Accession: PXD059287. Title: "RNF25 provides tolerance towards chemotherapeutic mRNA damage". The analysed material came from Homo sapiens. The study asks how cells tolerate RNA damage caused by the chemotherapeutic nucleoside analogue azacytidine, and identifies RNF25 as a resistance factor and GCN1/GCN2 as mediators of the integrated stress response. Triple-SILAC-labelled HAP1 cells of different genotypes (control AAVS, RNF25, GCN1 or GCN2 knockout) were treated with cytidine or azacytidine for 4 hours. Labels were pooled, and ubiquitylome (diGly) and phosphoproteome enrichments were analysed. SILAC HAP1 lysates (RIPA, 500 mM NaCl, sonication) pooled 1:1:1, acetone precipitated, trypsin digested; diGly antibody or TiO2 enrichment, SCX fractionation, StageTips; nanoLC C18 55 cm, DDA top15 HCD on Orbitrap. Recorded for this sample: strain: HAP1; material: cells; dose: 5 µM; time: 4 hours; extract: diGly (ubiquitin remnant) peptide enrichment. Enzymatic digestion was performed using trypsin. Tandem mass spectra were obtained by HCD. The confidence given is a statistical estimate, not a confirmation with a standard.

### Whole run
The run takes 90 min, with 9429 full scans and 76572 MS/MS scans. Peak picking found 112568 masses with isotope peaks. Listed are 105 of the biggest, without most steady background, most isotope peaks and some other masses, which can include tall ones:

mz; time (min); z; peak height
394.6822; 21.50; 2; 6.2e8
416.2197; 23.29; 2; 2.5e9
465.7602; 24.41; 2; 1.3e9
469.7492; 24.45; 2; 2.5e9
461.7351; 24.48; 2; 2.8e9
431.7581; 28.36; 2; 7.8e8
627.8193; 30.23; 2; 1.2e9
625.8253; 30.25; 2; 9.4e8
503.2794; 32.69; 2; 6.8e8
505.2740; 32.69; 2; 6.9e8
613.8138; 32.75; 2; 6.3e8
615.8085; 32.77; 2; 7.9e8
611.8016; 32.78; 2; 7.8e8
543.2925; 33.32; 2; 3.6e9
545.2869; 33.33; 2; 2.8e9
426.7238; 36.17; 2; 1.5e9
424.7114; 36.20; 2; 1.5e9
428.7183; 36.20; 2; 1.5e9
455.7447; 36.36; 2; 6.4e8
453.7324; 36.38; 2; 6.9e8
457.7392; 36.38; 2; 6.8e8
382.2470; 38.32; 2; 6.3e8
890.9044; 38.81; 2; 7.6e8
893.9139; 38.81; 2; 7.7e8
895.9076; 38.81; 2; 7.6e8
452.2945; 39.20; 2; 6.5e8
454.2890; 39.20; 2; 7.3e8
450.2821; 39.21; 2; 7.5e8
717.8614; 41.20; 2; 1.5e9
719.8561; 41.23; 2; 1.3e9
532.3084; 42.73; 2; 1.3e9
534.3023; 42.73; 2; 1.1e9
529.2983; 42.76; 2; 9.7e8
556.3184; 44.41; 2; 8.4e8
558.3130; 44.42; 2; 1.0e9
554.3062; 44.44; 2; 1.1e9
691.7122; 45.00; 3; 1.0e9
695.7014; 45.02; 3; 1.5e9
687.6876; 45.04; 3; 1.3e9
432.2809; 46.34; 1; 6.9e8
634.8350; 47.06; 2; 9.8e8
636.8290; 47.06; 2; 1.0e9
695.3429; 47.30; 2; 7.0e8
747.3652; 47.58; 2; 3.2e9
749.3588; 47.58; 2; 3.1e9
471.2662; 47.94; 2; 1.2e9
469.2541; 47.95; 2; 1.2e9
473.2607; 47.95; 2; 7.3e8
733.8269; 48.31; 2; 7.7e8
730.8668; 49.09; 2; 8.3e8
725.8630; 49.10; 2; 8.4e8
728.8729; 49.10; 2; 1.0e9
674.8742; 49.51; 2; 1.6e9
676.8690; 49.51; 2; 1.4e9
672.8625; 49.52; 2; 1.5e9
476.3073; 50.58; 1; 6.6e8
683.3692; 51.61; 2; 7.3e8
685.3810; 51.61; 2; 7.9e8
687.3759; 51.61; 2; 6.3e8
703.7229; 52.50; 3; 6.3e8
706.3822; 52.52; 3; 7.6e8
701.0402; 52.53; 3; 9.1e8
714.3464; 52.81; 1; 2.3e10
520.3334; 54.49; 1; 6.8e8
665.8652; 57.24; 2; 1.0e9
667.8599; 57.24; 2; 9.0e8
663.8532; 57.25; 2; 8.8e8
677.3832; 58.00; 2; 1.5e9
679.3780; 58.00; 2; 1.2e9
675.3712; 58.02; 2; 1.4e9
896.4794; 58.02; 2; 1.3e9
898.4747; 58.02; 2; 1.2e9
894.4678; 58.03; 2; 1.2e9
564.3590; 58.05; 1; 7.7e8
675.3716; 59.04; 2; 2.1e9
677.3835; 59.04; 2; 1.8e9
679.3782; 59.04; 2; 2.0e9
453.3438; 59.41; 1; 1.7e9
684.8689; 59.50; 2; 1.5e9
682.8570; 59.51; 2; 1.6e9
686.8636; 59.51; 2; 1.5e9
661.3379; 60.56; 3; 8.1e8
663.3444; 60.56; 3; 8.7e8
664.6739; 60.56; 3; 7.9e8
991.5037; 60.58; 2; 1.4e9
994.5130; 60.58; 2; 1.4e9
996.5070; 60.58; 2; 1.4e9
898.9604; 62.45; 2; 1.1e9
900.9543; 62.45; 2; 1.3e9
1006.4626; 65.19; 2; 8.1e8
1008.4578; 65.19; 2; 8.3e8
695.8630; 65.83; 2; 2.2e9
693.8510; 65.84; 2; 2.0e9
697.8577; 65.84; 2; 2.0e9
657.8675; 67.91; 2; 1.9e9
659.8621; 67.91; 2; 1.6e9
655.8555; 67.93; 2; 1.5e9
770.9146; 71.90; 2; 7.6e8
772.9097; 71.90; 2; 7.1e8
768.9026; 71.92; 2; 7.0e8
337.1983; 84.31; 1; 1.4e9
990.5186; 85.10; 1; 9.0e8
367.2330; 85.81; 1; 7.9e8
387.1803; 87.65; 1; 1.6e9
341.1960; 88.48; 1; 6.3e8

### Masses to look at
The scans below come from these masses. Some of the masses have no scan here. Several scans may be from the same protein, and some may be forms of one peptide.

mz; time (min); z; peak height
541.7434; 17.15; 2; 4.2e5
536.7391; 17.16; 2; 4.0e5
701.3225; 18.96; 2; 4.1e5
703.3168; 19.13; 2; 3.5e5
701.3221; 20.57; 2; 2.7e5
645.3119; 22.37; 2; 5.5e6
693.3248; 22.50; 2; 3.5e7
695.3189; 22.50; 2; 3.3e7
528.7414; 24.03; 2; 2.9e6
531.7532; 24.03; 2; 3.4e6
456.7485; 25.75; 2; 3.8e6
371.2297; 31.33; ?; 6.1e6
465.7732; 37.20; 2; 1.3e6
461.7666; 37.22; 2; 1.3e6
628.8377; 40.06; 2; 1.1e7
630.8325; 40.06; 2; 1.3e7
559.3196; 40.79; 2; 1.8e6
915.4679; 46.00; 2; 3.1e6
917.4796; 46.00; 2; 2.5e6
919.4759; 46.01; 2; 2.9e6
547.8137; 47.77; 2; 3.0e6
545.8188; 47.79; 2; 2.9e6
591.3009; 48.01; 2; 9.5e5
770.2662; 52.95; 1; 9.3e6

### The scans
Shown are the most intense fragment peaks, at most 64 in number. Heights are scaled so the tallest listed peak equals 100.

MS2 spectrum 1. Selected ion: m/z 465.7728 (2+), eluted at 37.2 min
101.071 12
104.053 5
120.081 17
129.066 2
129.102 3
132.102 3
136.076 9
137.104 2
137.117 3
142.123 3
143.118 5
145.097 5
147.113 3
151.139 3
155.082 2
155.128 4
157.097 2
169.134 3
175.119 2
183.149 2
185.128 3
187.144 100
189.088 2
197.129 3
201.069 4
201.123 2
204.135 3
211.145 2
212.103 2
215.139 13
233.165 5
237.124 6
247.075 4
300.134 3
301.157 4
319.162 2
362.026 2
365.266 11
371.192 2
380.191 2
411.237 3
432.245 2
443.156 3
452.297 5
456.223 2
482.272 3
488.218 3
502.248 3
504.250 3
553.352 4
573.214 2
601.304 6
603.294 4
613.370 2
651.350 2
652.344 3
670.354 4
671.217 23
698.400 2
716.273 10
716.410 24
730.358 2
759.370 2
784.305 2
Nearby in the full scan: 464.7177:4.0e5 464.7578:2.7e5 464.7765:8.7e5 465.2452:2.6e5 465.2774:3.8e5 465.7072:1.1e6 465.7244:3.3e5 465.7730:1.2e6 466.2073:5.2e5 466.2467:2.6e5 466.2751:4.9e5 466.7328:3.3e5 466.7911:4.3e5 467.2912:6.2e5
Annotation: imm(Y) 136.076 | y1-H2O 137.117 | y1 155.128 | internal-PI-CO 183.149 | a2 187.144 | internal-TS 189.088 | b2-H2O 197.129 | internal-PI 211.145 | b2 215.139 | y3 365.266 | y4 452.297 | y5 553.352 | y6-H2O 698.400 | y6 716.410
Peptide call: TIYTSPIK[Label:13C(6)15N(2)] - near certain
Source protein: Superkiller complex protein 2 (SKIC2, Q15477)

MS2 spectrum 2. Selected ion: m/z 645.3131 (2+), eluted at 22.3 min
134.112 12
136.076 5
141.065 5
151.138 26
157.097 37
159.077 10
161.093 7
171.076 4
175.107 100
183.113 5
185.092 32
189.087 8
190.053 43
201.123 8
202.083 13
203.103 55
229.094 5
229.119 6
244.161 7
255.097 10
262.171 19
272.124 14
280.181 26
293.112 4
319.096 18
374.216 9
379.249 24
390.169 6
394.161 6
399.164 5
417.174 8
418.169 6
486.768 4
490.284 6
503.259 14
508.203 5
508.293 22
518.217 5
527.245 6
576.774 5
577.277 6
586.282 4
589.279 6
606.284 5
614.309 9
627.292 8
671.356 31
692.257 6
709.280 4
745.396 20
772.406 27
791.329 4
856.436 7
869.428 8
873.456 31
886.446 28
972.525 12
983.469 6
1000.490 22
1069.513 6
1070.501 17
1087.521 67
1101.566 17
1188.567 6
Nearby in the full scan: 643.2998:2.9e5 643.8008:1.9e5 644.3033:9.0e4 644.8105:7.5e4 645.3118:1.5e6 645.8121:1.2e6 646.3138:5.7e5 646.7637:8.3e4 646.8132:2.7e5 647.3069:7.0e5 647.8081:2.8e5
Annotation: y1-NH3 134.112 | imm(Y) 136.076 | y1 151.138 | internal-TS-CO 161.093 | internal-TS-H2O 171.076 | a2 175.107 | b2-H2O 185.092 | internal-TS 189.087 | internal-EV-CO 201.123 | internal-SN 202.083 | b2 203.103 | internal-NN 229.094 | internal-EV 229.119 | y2-H2O 262.171 | b3-H2O 272.124 | y2 280.181 | internal-YE 293.112 | y3 379.249 | internal-TYE 394.161 | internal-TSNN 417.174 | y4-H2O 490.284 | internal-NTYE 508.203 | y4 508.293 | b5 518.217 | y5 671.356 | y6 772.406 | y7-NH3 869.428 | y7 886.446 | y8-NH3 983.469 | y8 1000.490 | y9-H2O 1069.513 | y9-NH3 1070.501 | y9 1087.521 | y10 1188.567
Peptide call: TTSNNTYEVEK[Label:2H(4)] - near certain
Source protein: DNA-directed RNA polymerase III subunit RPC1 (POLR3A, O14802)

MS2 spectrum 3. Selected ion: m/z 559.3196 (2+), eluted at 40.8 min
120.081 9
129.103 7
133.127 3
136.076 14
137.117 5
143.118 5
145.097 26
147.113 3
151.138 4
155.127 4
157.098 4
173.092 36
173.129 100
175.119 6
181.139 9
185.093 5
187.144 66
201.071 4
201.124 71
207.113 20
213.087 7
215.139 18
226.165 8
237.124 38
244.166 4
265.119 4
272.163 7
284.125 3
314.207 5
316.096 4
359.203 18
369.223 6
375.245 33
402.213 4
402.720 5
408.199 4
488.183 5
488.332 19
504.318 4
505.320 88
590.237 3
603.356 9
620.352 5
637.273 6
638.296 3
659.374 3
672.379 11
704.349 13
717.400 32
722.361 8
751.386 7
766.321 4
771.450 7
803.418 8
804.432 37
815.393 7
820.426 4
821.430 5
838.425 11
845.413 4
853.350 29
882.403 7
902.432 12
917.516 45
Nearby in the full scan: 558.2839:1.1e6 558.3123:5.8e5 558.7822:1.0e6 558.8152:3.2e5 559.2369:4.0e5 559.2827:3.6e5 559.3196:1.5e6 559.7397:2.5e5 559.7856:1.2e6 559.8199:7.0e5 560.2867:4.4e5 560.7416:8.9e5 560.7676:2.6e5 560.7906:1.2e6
Annotation: internal-SP-CO 157.098 | a2 173.129 | y1 181.139 | internal-SP 185.093 | b2 201.124 | internal-PD 213.087 | b3 314.207 | y6(2+) 359.203 | y7(2+) 402.720 | y4 505.320 | y5 620.352 | y6 717.400 | y7 804.432 | y8 917.516
Peptide call: TVISPDPNLR[Label:13C(6)] - near certain
Source protein: DNA-directed RNA polymerase III subunit RPC1 (POLR3A, O14802)

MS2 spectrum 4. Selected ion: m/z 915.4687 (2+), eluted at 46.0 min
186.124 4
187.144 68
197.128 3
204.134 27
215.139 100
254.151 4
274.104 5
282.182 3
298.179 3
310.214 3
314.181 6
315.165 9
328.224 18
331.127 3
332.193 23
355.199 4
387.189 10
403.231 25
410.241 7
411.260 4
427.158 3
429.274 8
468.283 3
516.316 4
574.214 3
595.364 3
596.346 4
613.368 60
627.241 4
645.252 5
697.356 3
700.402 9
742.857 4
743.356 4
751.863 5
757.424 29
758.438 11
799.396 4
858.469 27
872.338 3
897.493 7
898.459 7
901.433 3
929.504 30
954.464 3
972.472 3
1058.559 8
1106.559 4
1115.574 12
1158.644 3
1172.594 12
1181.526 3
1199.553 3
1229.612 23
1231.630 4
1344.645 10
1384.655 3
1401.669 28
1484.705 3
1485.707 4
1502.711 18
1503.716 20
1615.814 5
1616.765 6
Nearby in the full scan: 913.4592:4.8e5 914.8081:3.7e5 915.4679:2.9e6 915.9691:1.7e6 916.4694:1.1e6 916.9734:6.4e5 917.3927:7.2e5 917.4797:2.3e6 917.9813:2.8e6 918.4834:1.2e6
Annotation: y2-H2O 186.124 | a2 187.144 | b2-H2O 197.128 | y2 204.134 | b2 215.139 | internal-TGD 274.104 | internal-PLA 282.182 | internal-SPL 298.179 | b3-H2O 310.214 | y3-H2O 314.181 | y3-NH3 315.165 | b3 328.224 | internal-TGDG 331.127 | y3 332.193 | internal-GSPL 355.199 | internal-LTGD 387.189 | y4 403.231 | internal-PLAQ 410.241 | b4-H2O 411.260 | b4 429.274 | b5-H2O 468.283 | y5 516.316 | y6-NH3 596.346 | y6 613.368 | b8-H2O 697.356 | y7 700.402 | y17-H2O(2+) 742.857 | y17-NH3(2+) 743.356 | y17(2+) 751.863 | y8 757.424 | y18-H2O(2+) 799.396 | y9 858.469 | b10 901.433 | y10 929.504 | b11-H2O 954.464 | b11 972.472 | y11 1058.559 | y12 1115.574 | y13 1172.594 | b14-H2O 1199.553 | y14 1229.612 | y15 1344.645 | y16-NH3 1384.655 | y16 1401.669 | y17-H2O 1484.705 | y17-NH3 1485.707 | y17 1502.711 | y17 iso1 1503.716 | y18 1615.814
Peptide call: TLLTGDGGGEATGSPLAQGK - near certain
Source protein: Myosin phosphatase Rho-interacting protein (MPRIP, Q6WCQ1)

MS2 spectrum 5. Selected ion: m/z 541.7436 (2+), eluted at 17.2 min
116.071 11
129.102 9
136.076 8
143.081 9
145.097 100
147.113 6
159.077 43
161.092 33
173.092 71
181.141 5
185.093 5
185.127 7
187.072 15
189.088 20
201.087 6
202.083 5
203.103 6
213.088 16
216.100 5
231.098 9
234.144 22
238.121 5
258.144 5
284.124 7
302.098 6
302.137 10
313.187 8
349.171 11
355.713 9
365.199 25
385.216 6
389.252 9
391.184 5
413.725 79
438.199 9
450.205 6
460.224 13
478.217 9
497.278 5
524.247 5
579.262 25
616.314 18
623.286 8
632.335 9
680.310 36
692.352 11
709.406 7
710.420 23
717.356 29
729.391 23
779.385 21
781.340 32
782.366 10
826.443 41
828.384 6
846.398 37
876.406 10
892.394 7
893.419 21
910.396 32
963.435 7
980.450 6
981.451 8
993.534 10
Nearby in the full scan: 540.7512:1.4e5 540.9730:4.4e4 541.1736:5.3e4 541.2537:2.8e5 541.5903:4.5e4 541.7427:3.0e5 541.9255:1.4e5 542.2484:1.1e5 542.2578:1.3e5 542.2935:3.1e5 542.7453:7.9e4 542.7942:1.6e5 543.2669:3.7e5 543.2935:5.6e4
Annotation: imm(Y) 136.076 | a2 145.097 | b2 173.092 | y1 185.127 | b3-H2O 284.124 | b3 302.137 | y2 313.187 | y6(2+) 391.184 | y3 460.224 | y5-CH4SO 616.314 | y4 623.286 | y5 680.310 | y6-CH4SO 717.356 | y6 781.340 | y7-CH4SO 846.398 | y7-H2O 892.394 | y7 910.396 | y8-H2O 963.435 | y8 981.451
Peptide call: TAETGYM[Oxidation]QR[Label:13C(6)15N(4)] - near certain
Source protein: DNA-directed RNA polymerase III subunit RPC1 (POLR3A, O14802)

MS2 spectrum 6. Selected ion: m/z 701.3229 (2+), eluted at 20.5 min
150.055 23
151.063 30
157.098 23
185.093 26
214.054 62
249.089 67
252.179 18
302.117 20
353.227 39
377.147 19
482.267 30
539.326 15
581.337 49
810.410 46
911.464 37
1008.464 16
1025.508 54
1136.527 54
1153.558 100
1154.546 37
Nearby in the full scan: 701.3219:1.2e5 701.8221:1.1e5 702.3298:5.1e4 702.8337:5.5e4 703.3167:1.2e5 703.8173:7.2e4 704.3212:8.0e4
Annotation: b2-CH4SO 185.093 | b2 249.089 | y2 252.179 | y3 353.227 | b3 377.147 | y4 482.267 | y5 581.337 | y7 810.410 | y8 911.464 | y9-NH3 1008.464 | y9 1025.508 | y10-NH3 1136.527 | y10 1153.558
Peptide call: TM[Oxidation]QNTNDVETAR[Label:13C(6)] - near certain
Source protein: Catenin beta-1 (CTNNB1, P35222)

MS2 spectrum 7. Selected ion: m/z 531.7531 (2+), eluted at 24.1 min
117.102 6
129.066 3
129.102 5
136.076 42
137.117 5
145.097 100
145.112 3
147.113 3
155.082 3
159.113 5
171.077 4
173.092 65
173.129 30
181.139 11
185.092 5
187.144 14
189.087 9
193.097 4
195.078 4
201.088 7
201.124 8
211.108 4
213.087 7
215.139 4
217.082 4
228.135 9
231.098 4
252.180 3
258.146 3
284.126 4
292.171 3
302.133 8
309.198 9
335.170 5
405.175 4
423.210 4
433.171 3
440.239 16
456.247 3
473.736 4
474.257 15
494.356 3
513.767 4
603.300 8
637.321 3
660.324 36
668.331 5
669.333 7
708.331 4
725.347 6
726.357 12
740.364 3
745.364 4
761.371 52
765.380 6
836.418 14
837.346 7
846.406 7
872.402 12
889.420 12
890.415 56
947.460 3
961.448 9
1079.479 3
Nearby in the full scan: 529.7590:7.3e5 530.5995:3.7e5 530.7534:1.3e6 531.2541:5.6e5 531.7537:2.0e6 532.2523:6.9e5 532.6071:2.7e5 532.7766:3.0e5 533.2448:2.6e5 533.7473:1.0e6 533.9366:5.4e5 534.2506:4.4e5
Relative to scan 5, the neutral mass is about 19.98 Da lighter. The peaks in common include scan 5's b2 and b3. Moved by the same mass: that scan's y3 to 440.239, y4 to 603.300, y5 to 660.324, y6 to 761.371, y7 to 890.415.
Annotation: imm(Y) 136.076 | a2 145.097 | b2-H2O 155.082 | b2 173.092 | y1 181.139 | internal-AE 201.088 | internal-ET-H2O 213.087 | internal-ET 231.098 | b3-H2O 284.126 | y2-NH3 292.171 | b3 302.133 | y2 309.198 | y3-NH3 423.210 | y3 440.239 | y4 603.300 | y5 660.324 | y6 761.371 | y7-H2O 872.402 | y7 890.415 | y8 961.448
Peptide call: TAETGYMQR[Label:13C(6)] - near certain
Source protein: DNA-directed RNA polymerase III subunit RPC1 (POLR3A, O14802)

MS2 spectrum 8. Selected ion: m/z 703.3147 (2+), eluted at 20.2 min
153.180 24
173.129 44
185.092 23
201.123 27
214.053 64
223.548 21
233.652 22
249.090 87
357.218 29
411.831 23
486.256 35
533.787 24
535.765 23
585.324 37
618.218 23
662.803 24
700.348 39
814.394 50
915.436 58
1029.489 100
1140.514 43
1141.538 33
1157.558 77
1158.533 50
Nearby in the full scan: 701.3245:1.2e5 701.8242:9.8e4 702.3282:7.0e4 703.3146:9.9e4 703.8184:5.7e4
Compared with scan 6, this peptide measures about 3.98 Da heavier. Shared peaks include that scan's b2. Shifted by that mass: that scan's y3 to 357.218, y4 to 486.256, y5 to 585.324, y7 to 814.394, y8 to 915.436.
Annotation: b2-CH4SO 185.092 | b2 249.090 | y3 357.218 | y4 486.256 | y5 585.324 | y6 700.348 | y7 814.394 | y8 915.436 | y9 1029.489 | y10-NH3 1140.514 | y10 1157.558
Peptide call: TM[Oxidation]QNTNDVETAR[Label:13C(6)15N(4)] - near certain
Source protein: Catenin beta-1 (CTNNB1, P35222)

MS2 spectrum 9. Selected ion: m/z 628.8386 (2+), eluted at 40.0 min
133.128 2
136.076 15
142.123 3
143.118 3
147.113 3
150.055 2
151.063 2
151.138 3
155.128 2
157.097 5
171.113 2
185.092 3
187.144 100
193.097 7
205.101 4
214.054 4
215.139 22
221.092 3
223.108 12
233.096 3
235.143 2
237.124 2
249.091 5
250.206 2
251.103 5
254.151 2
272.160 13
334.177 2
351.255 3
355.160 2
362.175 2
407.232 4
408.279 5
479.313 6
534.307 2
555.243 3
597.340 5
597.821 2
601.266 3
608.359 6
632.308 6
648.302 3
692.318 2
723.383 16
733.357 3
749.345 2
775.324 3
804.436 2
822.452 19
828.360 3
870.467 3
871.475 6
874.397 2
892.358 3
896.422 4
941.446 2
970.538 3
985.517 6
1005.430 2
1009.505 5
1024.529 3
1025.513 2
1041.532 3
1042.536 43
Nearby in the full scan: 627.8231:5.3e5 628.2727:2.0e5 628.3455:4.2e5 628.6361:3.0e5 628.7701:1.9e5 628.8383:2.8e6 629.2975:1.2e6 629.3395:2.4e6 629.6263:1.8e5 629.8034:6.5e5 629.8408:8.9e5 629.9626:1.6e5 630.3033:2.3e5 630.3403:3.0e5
Annotation: y1-H2O 133.128 | imm(Y) 136.076 | internal-LG-CO 143.118 | y1 151.138 | internal-LG 171.113 | a2 187.144 | internal-GY-CO 193.097 | b2 215.139 | internal-GY 221.092 | y2 250.206 | b3-H2O 254.151 | b3 272.160 | internal-LGY 334.177 | y3 351.255 | y4 408.279 | y5 479.313 | y6 608.359 | y7 723.383 | y8-H2O 804.436 | y8 822.452 | y9 985.517 | y10-H2O 1024.529 | y10-NH3 1025.513 | y10 1042.536
Peptide call: TLGYVDEAGTVK[Label:2H(4)] - near certain
Source protein: Superkiller complex protein 2 (SKIC2, Q15477)

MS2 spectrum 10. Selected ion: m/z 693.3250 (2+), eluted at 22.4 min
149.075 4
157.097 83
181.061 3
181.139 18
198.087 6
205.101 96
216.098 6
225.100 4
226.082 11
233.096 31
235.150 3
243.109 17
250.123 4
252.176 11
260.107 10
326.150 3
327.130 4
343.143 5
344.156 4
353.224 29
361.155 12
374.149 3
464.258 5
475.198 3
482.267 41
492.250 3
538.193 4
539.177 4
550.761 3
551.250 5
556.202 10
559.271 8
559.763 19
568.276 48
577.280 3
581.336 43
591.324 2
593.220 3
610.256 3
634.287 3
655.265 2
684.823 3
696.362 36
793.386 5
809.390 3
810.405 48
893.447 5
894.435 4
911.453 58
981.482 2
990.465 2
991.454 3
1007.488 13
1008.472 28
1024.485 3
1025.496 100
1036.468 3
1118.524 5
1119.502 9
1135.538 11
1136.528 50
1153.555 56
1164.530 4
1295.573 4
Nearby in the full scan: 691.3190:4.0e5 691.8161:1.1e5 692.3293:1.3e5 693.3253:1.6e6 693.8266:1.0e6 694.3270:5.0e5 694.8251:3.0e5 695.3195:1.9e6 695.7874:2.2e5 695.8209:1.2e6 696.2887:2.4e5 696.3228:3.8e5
Compared with scan 6, this peptide measures about 16.00 Da lighter. Recurring here: scan 6's y2, y3, y4, y5, y7, y8, y9 and y10. Moved by the same mass: scan 6's b2 to 233.096, b3 to 361.155.
Annotation: y1 181.139 | internal-NT-H2O 198.087 | a2 205.101 | internal-NT 216.098 | b2 233.096 | y2-NH3 235.150 | internal-QN 243.109 | y2 252.176 | internal-MQ 260.107 | b3-H2O 343.143 | internal-QNT 344.156 | y3 353.224 | b3 361.155 | internal-MQN 374.149 | y4-H2O 464.258 | b4 475.198 | y4 482.267 | y10-H2O(2+) 568.276 | y10(2+) 577.280 | y5 581.336 | y11-NH3(2+) 634.287 | y6 696.362 | y7-NH3 793.386 | y7 810.405 | y8-H2O 893.447 | y8-NH3 894.435 | y8 911.453 | y9-H2O 1007.488 | y9-NH3 1008.472 | y9 1025.496 | y10-H2O 1135.538 | y10-NH3 1136.528 | y10 1153.555
Peptide call: TMQNTNDVETAR[Label:13C(6)] - near certain
Source protein: Catenin beta-1 (CTNNB1, P35222)

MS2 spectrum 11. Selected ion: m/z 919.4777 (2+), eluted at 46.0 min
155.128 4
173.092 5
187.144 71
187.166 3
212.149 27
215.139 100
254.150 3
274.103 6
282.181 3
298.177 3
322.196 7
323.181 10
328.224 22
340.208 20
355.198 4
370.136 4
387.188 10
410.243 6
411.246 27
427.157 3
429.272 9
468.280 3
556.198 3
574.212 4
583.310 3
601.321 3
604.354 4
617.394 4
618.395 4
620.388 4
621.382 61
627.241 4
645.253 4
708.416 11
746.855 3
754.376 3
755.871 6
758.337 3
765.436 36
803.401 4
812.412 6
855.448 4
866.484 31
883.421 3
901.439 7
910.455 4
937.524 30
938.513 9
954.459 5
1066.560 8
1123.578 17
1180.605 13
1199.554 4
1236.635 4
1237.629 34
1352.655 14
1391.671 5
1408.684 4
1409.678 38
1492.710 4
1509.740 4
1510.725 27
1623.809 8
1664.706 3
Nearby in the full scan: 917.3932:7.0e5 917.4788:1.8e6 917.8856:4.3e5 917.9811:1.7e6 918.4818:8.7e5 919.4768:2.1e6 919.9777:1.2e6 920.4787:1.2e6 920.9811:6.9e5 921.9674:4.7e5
Relative to scan 4, the neutral mass is about 8.02 Da heavier. Shared peaks include that scan's b2, b3 and b4. Shifted by that mass: scan 4's y2 to 212.149, y3 to 340.208, y4 to 411.246, y6 to 621.382, y7 to 708.416.
Annotation: y1 155.128 | internal-AT 173.092 | a2 187.144 | y2 212.149 | b2 215.139 | internal-TGD 274.103 | internal-PLA 282.181 | internal-SPL 298.177 | y3-H2O 322.196 | y3-NH3 323.181 | b3 328.224 | y3 340.208 | internal-GSPL 355.198 | internal-LTGD 387.188 | internal-PLAQ 410.243 | y4 411.246 | b4 429.272 | b5-H2O 468.280 | b6-H2O 583.310 | b6 601.321 | y6-NH3 604.354 | y6 621.382 | y7 708.416 | y17-H2O(2+) 746.855 | b9-H2O 754.376 | y17(2+) 755.871 | y8 765.436 | y18-H2O(2+) 803.401 | y18(2+) 812.412 | y9 866.484 | b10-H2O 883.421 | y10 937.524 | b11-H2O 954.459 | y11 1066.560 | y12 1123.578 | y13 1180.605 | b14-H2O 1199.554 | y14 1237.629 | y15 1352.655 | y16-H2O 1391.671 | y16 1409.678 | y17-H2O 1492.710 | y17 1510.725 | y18 1623.809
Peptide call: TLLTGDGGGEATGSPLAQGK[Label:13C(6)15N(2)] - near certain
Source protein: Myosin phosphatase Rho-interacting protein (MPRIP, Q6WCQ1)

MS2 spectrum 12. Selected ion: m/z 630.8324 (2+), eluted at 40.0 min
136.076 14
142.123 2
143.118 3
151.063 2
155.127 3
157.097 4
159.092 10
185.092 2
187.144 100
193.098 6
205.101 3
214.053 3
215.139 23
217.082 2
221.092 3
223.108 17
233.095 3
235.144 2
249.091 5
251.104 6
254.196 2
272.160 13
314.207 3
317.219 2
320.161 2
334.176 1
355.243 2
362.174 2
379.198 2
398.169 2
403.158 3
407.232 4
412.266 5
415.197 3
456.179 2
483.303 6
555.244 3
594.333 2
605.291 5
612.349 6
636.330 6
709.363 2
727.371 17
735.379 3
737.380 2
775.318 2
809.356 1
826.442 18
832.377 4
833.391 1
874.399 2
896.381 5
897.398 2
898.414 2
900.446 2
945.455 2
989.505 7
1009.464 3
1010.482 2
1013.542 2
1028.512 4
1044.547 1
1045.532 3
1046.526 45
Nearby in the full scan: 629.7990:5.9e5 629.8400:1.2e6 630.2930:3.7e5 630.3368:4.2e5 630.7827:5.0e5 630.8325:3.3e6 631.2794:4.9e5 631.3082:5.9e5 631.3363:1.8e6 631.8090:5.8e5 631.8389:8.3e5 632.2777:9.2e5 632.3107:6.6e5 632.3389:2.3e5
Relative to scan 9, the neutral mass is about 3.99 Da heavier. Recurring here: that scan's b2 and b3. Shifted by that mass: scan 9's y1 to 155.127, y2 to 254.196, y3 to 355.243, y4 to 412.266, y5 to 483.303.
Annotation: imm(Y) 136.076 | y1 155.127 | a2 187.144 | internal-GY-CO 193.098 | b2 215.139 | internal-GY 221.092 | y2 254.196 | b3 272.160 | internal-GYV 320.161 | internal-LGY 334.176 | y3 355.243 | y4 412.266 | y5 483.303 | y6-H2O 594.333 | y6 612.349 | y7-H2O 709.363 | y7 727.371 | y8 826.442 | y9 989.505 | y10-H2O 1028.512 | y10 1046.526
Peptide call: TLGYVDEAGTVK[Label:13C(6)15N(2)] - near certain
Source protein: Superkiller complex protein 2 (SKIC2, Q15477)

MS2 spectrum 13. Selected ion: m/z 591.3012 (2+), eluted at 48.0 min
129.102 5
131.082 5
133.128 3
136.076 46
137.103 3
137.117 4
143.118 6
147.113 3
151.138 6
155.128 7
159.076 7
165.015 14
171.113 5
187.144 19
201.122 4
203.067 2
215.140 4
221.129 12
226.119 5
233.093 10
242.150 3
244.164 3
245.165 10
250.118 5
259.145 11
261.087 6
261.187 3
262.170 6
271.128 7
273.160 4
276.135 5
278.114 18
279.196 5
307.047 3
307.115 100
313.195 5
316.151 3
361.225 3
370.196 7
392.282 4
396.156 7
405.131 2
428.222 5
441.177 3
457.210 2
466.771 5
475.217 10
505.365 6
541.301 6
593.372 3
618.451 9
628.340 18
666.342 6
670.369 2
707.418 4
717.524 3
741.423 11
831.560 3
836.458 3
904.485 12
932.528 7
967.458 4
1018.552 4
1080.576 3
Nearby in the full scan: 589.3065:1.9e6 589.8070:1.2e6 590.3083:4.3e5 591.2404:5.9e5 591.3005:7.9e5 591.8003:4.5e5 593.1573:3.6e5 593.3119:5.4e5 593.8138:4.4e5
Annotation: imm(Y) 136.076 | y1-H2O 137.117 | y1 155.128 | a2 250.118 | b2-NH3 261.087 | b2 278.114 | y3 313.195 | internal-SLD 316.151 | y4 428.222 | b3 441.177 | y5 541.301 | y6 628.340 | y7 741.423 | y8 904.485
Peptide call: YNYLSLDSAK[Label:13C(6)15N(2)] - near certain
Source protein: Unconventional myosin-Ib (MYO1B, O43795)

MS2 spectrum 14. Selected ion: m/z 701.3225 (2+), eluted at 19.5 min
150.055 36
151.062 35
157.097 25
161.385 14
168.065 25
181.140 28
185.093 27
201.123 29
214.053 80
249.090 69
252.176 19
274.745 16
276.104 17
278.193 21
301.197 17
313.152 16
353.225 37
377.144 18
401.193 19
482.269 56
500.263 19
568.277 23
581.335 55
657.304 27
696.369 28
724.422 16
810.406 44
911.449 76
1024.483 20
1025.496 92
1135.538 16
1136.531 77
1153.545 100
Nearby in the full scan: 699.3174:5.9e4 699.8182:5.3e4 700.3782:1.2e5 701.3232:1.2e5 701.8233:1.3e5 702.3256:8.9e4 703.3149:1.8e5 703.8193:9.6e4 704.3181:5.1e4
Same precursor as scan 6. Recurring here: that scan's y2, y3, y4, y5, y7, y8, y9 and y10.
Annotation: y1 181.140 | b2-CH4SO 185.093 | b2 249.090 | y2 252.176 | internal-M[Oxidation]Q 276.104 | b3-CH4SO 313.152 | y3 353.225 | b3 377.144 | y4 482.269 | y10-H2O(2+) 568.277 | y5 581.335 | y6 696.369 | y7 810.406 | y8 911.449 | y9 1025.496 | y10-H2O 1135.538 | y10-NH3 1136.531 | y10 1153.545
Peptide call: TM[Oxidation]QNTNDVETAR[Label:13C(6)] - near certain
Source protein: Catenin beta-1 (CTNNB1, P35222)

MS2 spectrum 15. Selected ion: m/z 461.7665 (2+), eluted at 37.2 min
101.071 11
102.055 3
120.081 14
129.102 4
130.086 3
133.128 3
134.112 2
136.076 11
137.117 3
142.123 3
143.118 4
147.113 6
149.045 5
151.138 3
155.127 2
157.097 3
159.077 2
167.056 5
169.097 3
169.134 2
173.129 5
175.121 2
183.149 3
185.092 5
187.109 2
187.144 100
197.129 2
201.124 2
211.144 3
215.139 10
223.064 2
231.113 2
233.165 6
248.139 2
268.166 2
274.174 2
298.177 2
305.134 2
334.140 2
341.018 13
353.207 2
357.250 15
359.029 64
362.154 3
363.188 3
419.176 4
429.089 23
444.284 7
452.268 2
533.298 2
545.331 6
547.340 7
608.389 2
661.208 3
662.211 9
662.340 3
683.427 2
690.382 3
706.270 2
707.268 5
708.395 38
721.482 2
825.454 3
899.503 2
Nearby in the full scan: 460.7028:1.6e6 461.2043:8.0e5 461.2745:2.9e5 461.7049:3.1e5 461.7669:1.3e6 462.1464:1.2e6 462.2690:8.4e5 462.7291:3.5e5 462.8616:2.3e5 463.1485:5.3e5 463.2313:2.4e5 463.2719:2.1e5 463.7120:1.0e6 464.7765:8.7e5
Against scan 1, this peptide measures about 8.01 Da lighter. Recurring here: scan 1's b2. Shifted by that mass: that scan's y1 to 147.113, y3 to 357.250, y4 to 444.284, y5 to 545.331, y6 to 708.395.
Annotation: y1-H2O 129.102 | y1-NH3 130.086 | imm(Y) 136.076 | y1 147.113 | internal-SP-CO 157.097 | internal-PI-CO 183.149 | internal-SP 185.092 | a2 187.144 | b2-H2O 197.129 | internal-PI 211.144 | b2 215.139 | internal-SPI 298.177 | y3 357.250 | y4 444.284 | y5 545.331 | y6-H2O 690.382 | y6 708.395
Peptide call: TIYTSPIK - near certain
Source protein: Superkiller complex protein 2 (SKIC2, Q15477)

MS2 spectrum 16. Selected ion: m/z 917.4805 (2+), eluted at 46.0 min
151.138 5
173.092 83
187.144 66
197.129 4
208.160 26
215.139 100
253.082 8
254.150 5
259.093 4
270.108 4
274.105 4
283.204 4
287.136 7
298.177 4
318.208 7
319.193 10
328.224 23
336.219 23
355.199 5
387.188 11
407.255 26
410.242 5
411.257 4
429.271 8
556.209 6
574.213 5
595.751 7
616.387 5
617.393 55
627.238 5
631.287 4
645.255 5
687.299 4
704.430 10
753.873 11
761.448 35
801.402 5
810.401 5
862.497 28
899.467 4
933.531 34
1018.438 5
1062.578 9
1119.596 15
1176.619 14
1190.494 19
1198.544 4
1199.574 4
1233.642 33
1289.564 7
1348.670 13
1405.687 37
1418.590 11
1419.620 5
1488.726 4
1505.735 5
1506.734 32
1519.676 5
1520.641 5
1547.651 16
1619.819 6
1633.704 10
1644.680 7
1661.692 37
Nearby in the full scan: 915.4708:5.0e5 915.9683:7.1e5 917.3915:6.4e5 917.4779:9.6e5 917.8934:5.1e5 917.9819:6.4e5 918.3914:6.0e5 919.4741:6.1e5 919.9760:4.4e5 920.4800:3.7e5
Compared with scan 4, this peptide measures about 4.02 Da heavier. Recurring here: scan 4's b2, b3 and b4. Moved by the same mass: that scan's y2 to 208.160, y3 to 336.219, y4 to 407.255, y6 to 617.393, y7 to 704.430.
Annotation: y1 151.138 | internal-AT 173.092 | a2 187.144 | b2-H2O 197.129 | y2 208.160 | b2 215.139 | internal-TGD 274.105 | internal-SPL 298.177 | y3-H2O 318.208 | y3-NH3 319.193 | b3 328.224 | y3 336.219 | internal-GSPL 355.199 | internal-LTGD 387.188 | y4 407.255 | internal-PLAQ 410.242 | b4-H2O 411.257 | b4 429.271 | y6 617.393 | y7 704.430 | y17(2+) 753.873 | y8 761.448 | y18-H2O(2+) 801.402 | y9 862.497 | y10 933.531 | y11 1062.578 | y12 1119.596 | y13 1176.619 | y14 1233.642 | y15 1348.670 | y16 1405.687 | y17-H2O 1488.726 | y17 1506.734 | y18 1619.819
Peptide call: TLLTGDGGGEATGSPLAQGK[Label:2H(4)] - near certain
Source protein: Myosin phosphatase Rho-interacting protein (MPRIP, Q6WCQ1)

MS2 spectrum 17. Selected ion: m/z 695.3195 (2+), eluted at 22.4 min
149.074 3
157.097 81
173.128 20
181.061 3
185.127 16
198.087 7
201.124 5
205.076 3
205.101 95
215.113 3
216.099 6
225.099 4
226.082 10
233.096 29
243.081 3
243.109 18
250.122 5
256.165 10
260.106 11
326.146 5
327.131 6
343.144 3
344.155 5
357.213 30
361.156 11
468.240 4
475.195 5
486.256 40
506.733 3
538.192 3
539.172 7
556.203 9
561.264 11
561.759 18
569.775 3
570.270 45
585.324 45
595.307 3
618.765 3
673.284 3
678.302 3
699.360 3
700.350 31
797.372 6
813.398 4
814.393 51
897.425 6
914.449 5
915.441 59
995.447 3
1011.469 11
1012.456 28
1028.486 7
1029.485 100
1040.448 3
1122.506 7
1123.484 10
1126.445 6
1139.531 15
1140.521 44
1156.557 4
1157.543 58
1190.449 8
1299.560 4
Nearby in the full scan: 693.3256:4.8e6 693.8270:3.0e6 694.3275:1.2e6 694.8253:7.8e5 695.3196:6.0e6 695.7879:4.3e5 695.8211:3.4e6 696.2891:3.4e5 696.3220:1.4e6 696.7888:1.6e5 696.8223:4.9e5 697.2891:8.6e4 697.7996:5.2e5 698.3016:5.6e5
Compared with scan 8, the neutral mass is about 15.99 Da lighter. Shared peaks include that scan's y3, y4, y5, y6, y7, y8, y9 and y10. Moved by the same mass: scan 8's b2 to 233.096.
Annotation: y1 185.127 | internal-NT-H2O 198.087 | a2 205.101 | internal-QN-CO 215.113 | internal-NT 216.099 | b2 233.096 | internal-QN 243.109 | y2 256.165 | internal-MQ 260.106 | internal-QNT-H2O 326.146 | b3-H2O 343.144 | internal-QNT 344.155 | y3 357.213 | b3 361.156 | y4-H2O 468.240 | b4 475.195 | y4 486.256 | y9-NH3(2+) 506.733 | y10-H2O(2+) 570.270 | y5 585.324 | y6 700.350 | y7-NH3 797.372 | y7 814.393 | y8-H2O 897.425 | y8 915.441 | y9-H2O 1011.469 | y9-NH3 1012.456 | y9 1029.485 | y10-H2O 1139.531 | y10-NH3 1140.521 | y10 1157.543
Peptide call: TMQNTNDVETAR[Label:13C(6)15N(4)] - near certain
Source protein: Catenin beta-1 (CTNNB1, P35222)

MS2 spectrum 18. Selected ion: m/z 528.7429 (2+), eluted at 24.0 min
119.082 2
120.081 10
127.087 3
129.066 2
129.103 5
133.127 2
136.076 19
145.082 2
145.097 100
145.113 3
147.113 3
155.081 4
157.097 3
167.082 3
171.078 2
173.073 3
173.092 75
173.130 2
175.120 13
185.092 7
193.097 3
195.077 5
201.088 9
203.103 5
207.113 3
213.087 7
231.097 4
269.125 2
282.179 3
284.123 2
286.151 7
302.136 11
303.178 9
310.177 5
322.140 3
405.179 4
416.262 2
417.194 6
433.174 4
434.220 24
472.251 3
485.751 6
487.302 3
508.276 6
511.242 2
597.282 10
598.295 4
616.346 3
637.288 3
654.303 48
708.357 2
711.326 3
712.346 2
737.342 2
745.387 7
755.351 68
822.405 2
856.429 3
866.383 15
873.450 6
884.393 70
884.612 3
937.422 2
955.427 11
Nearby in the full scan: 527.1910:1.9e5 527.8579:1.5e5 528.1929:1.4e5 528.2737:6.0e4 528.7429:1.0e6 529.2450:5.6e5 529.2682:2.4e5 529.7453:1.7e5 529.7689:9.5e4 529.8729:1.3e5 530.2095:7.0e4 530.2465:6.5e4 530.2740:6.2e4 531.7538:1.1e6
Compared with scan 7, the neutral mass is about 6.02 Da lighter. Shared peaks include scan 7's b2 and b3. Shifted by that mass: that scan's y1 to 175.120, y2 to 303.178, y3 to 434.220, y4 to 597.282, y5 to 654.303.
Annotation: imm(Y) 136.076 | a2 145.097 | b2-H2O 155.081 | b2 173.092 | y1 175.120 | internal-AE 201.088 | internal-ET-CO 203.103 | internal-ET-H2O 213.087 | internal-ET 231.097 | b3-H2O 284.123 | y2-NH3 286.151 | b3 302.136 | y2 303.178 | internal-TGY 322.140 | y3-NH3 417.194 | y3 434.220 | y4 597.282 | y5 654.303 | y6-H2O 737.342 | y6 755.351 | y7-H2O 866.383 | y7 884.393 | y8-H2O 937.422 | y8 955.427
Peptide call: TAETGYMQR - near certain
Source protein: DNA-directed RNA polymerase III subunit RPC1 (POLR3A, O14802)
Likely co-fragmented peptide: SPQEEALQR/2 at m/z 529.27, with b2 185.092 | y3 416.262 | y4 487.302 | y5 616.346 | y6 745.387

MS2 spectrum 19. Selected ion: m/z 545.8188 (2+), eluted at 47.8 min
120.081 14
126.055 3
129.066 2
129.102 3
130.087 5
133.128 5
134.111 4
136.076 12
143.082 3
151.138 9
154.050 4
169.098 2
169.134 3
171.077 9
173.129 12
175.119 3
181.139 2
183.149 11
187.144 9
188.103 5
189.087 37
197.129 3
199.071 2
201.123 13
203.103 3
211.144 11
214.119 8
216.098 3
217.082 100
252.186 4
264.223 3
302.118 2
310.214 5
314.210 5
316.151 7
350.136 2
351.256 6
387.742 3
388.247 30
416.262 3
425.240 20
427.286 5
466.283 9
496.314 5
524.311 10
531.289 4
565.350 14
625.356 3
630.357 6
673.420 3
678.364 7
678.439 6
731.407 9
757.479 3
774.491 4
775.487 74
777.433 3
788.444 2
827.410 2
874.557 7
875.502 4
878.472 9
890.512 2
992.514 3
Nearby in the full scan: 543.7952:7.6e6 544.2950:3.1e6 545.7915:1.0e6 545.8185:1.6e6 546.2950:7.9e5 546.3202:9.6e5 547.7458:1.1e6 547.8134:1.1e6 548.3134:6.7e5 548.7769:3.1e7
Annotation: y1-H2O 133.128 | y1-NH3 134.111 | y1 151.138 | internal-VP-CO 169.134 | internal-VT-CO 173.129 | internal-PL-CO 183.149 | a2 189.087 | internal-VP 197.129 | b2-H2O 199.071 | internal-VT 201.123 | internal-PL 211.144 | b2 217.082 | y2 252.186 | internal-VPL 310.214 | b3 316.151 | y3 351.256 | y7(2+) 388.247 | internal-PLVD 425.240 | y4 466.283 | internal-PLVDV 524.311 | y5 565.350 | b6 625.356 | y6 678.439 | y7-H2O 757.479 | y7 775.487 | y8 874.557
Peptide call: SEVPLVDVTK[Label:2H(4)] - near certain
Source protein: Unconventional myosin-Ib (MYO1B, O43795)

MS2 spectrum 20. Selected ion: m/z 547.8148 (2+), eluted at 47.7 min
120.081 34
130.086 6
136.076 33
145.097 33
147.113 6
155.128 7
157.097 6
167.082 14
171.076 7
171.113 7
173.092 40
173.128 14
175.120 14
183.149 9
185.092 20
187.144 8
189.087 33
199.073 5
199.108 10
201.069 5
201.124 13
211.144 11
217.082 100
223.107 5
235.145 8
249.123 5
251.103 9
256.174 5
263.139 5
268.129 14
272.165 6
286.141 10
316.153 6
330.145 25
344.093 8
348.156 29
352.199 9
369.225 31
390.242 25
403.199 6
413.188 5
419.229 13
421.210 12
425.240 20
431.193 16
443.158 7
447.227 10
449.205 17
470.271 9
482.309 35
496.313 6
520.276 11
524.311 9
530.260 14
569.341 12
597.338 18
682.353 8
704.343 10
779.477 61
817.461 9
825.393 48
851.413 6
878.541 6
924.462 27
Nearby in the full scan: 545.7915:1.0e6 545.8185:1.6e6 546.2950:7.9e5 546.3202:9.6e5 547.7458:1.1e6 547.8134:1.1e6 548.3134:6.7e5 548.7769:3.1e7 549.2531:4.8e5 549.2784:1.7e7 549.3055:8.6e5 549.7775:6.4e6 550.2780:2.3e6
Against scan 19, the neutral mass is about 3.99 Da heavier. Shared peaks include scan 19's b2 and b3. Shifted by that mass: scan 19's y1 to 155.128, y2 to 256.174, y4 to 470.271, y5 to 569.341, y7 to 779.477.
Annotation: y1 155.128 | a2 189.087 | b2-H2O 199.073 | b2 217.082 | y2 256.174 | b3 316.153 | y7(2+) 390.242 | internal-PLVD 425.240 | y4 470.271 | internal-PLVDV 524.311 | y5 569.341 | y7 779.477 | y8 878.541
Peptide call: SEVPLVDVTK[Label:13C(6)15N(2)] - near certain
Source protein: Unconventional myosin-Ib (MYO1B, O43795)

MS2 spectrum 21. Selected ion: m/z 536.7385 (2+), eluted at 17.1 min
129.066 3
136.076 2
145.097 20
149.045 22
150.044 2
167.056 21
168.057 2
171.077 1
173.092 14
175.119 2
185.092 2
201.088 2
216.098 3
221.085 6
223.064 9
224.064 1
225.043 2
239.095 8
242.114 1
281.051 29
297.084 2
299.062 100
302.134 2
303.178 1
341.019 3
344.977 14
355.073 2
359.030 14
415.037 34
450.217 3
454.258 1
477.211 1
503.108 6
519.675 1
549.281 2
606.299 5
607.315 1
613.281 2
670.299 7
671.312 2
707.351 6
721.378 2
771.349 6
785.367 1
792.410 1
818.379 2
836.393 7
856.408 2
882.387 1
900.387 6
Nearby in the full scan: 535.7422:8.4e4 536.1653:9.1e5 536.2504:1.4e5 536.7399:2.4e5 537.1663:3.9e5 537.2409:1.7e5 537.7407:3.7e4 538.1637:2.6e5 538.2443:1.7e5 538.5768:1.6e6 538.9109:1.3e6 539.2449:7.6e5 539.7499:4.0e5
Relative to scan 5, this peptide measures about 10.01 Da lighter. Recurring here: scan 5's b2 and b3. Shifted by that mass: that scan's y1 to 175.119, y2 to 303.178, y3 to 450.217, y4 to 613.281, y5 to 670.299.
Annotation: imm(Y) 136.076 | a2 145.097 | b2 173.092 | y1 175.119 | b3 302.134 | y2 303.178 | y3 450.217 | y8-H2O(2+) 477.211 | y4-CH4SO 549.281 | y5-CH4SO 606.299 | y4 613.281 | y5 670.299 | y6-CH4SO 707.351 | y6 771.349 | y7-CH4SO 836.393 | y7-H2O 882.387 | y7 900.387
Peptide call: TAETGYM[Oxidation]QR - near certain
Source protein: DNA-directed RNA polymerase III subunit RPC1 (POLR3A, O14802)

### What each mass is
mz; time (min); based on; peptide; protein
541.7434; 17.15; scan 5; TAETGYM[Oxidation]QR[Label:13C(6)15N(4)]; POLR3A
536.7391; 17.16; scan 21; TAETGYM[Oxidation]QR; POLR3A
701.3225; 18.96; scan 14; TM[Oxidation]QNTNDVETAR[Label:13C(6)]; CTNNB1
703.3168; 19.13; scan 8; TM[Oxidation]QNTNDVETAR[Label:13C(6)15N(4)]; CTNNB1
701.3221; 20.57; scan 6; TM[Oxidation]QNTNDVETAR[Label:13C(6)]; CTNNB1
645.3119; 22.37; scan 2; TTSNNTYEVEK[Label:2H(4)]; POLR3A
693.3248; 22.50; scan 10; TMQNTNDVETAR[Label:13C(6)]; CTNNB1
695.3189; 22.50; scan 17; TMQNTNDVETAR[Label:13C(6)15N(4)]; CTNNB1
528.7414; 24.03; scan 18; TAETGYMQR; POLR3A
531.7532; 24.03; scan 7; TAETGYMQR[Label:13C(6)]; POLR3A
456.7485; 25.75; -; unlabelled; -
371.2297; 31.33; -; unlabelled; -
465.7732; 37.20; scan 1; TIYTSPIK[Label:13C(6)15N(2)]; SKIC2
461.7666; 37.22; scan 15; TIYTSPIK; SKIC2
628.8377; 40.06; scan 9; TLGYVDEAGTVK[Label:2H(4)]; SKIC2
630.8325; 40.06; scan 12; TLGYVDEAGTVK[Label:13C(6)15N(2)]; SKIC2
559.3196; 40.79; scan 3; TVISPDPNLR[Label:13C(6)]; POLR3A
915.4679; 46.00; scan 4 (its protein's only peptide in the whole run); TLLTGDGGGEATGSPLAQGK; MPRIP (rests on one peptide)
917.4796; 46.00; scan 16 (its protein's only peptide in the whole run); TLLTGDGGGEATGSPLAQGK[Label:2H(4)]; MPRIP (rests on one peptide)
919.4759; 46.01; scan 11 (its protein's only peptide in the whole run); TLLTGDGGGEATGSPLAQGK[Label:13C(6)15N(2)]; MPRIP (rests on one peptide)
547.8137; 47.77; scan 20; SEVPLVDVTK[Label:13C(6)15N(2)]; MYO1B
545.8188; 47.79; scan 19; SEVPLVDVTK[Label:2H(4)]; MYO1B
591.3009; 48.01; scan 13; YNYLSLDSAK[Label:13C(6)15N(2)]; MYO1B
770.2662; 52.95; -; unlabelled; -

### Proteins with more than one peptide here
- Scans 1, 9, 12 and 15: 2 peptides of Superkiller complex protein 2 (SKIC2, Q15477). These scans cover residues 356-363 and 1064-1075 of its 1246 residues.
- Scans 2, 3, 5, 7, 18 and 21: 3 peptides of DNA-directed RNA polymerase III subunit RPC1 (POLR3A, O14802). These scans cover residues 367-376, 865-873 and 1246-1256 of its 1390 residues.
- Scans 13, 19 and 20: 2 peptides of Unconventional myosin-Ib (MYO1B, O43795). These scans cover residues 232-241 and 1027-1036 of its 1136 residues.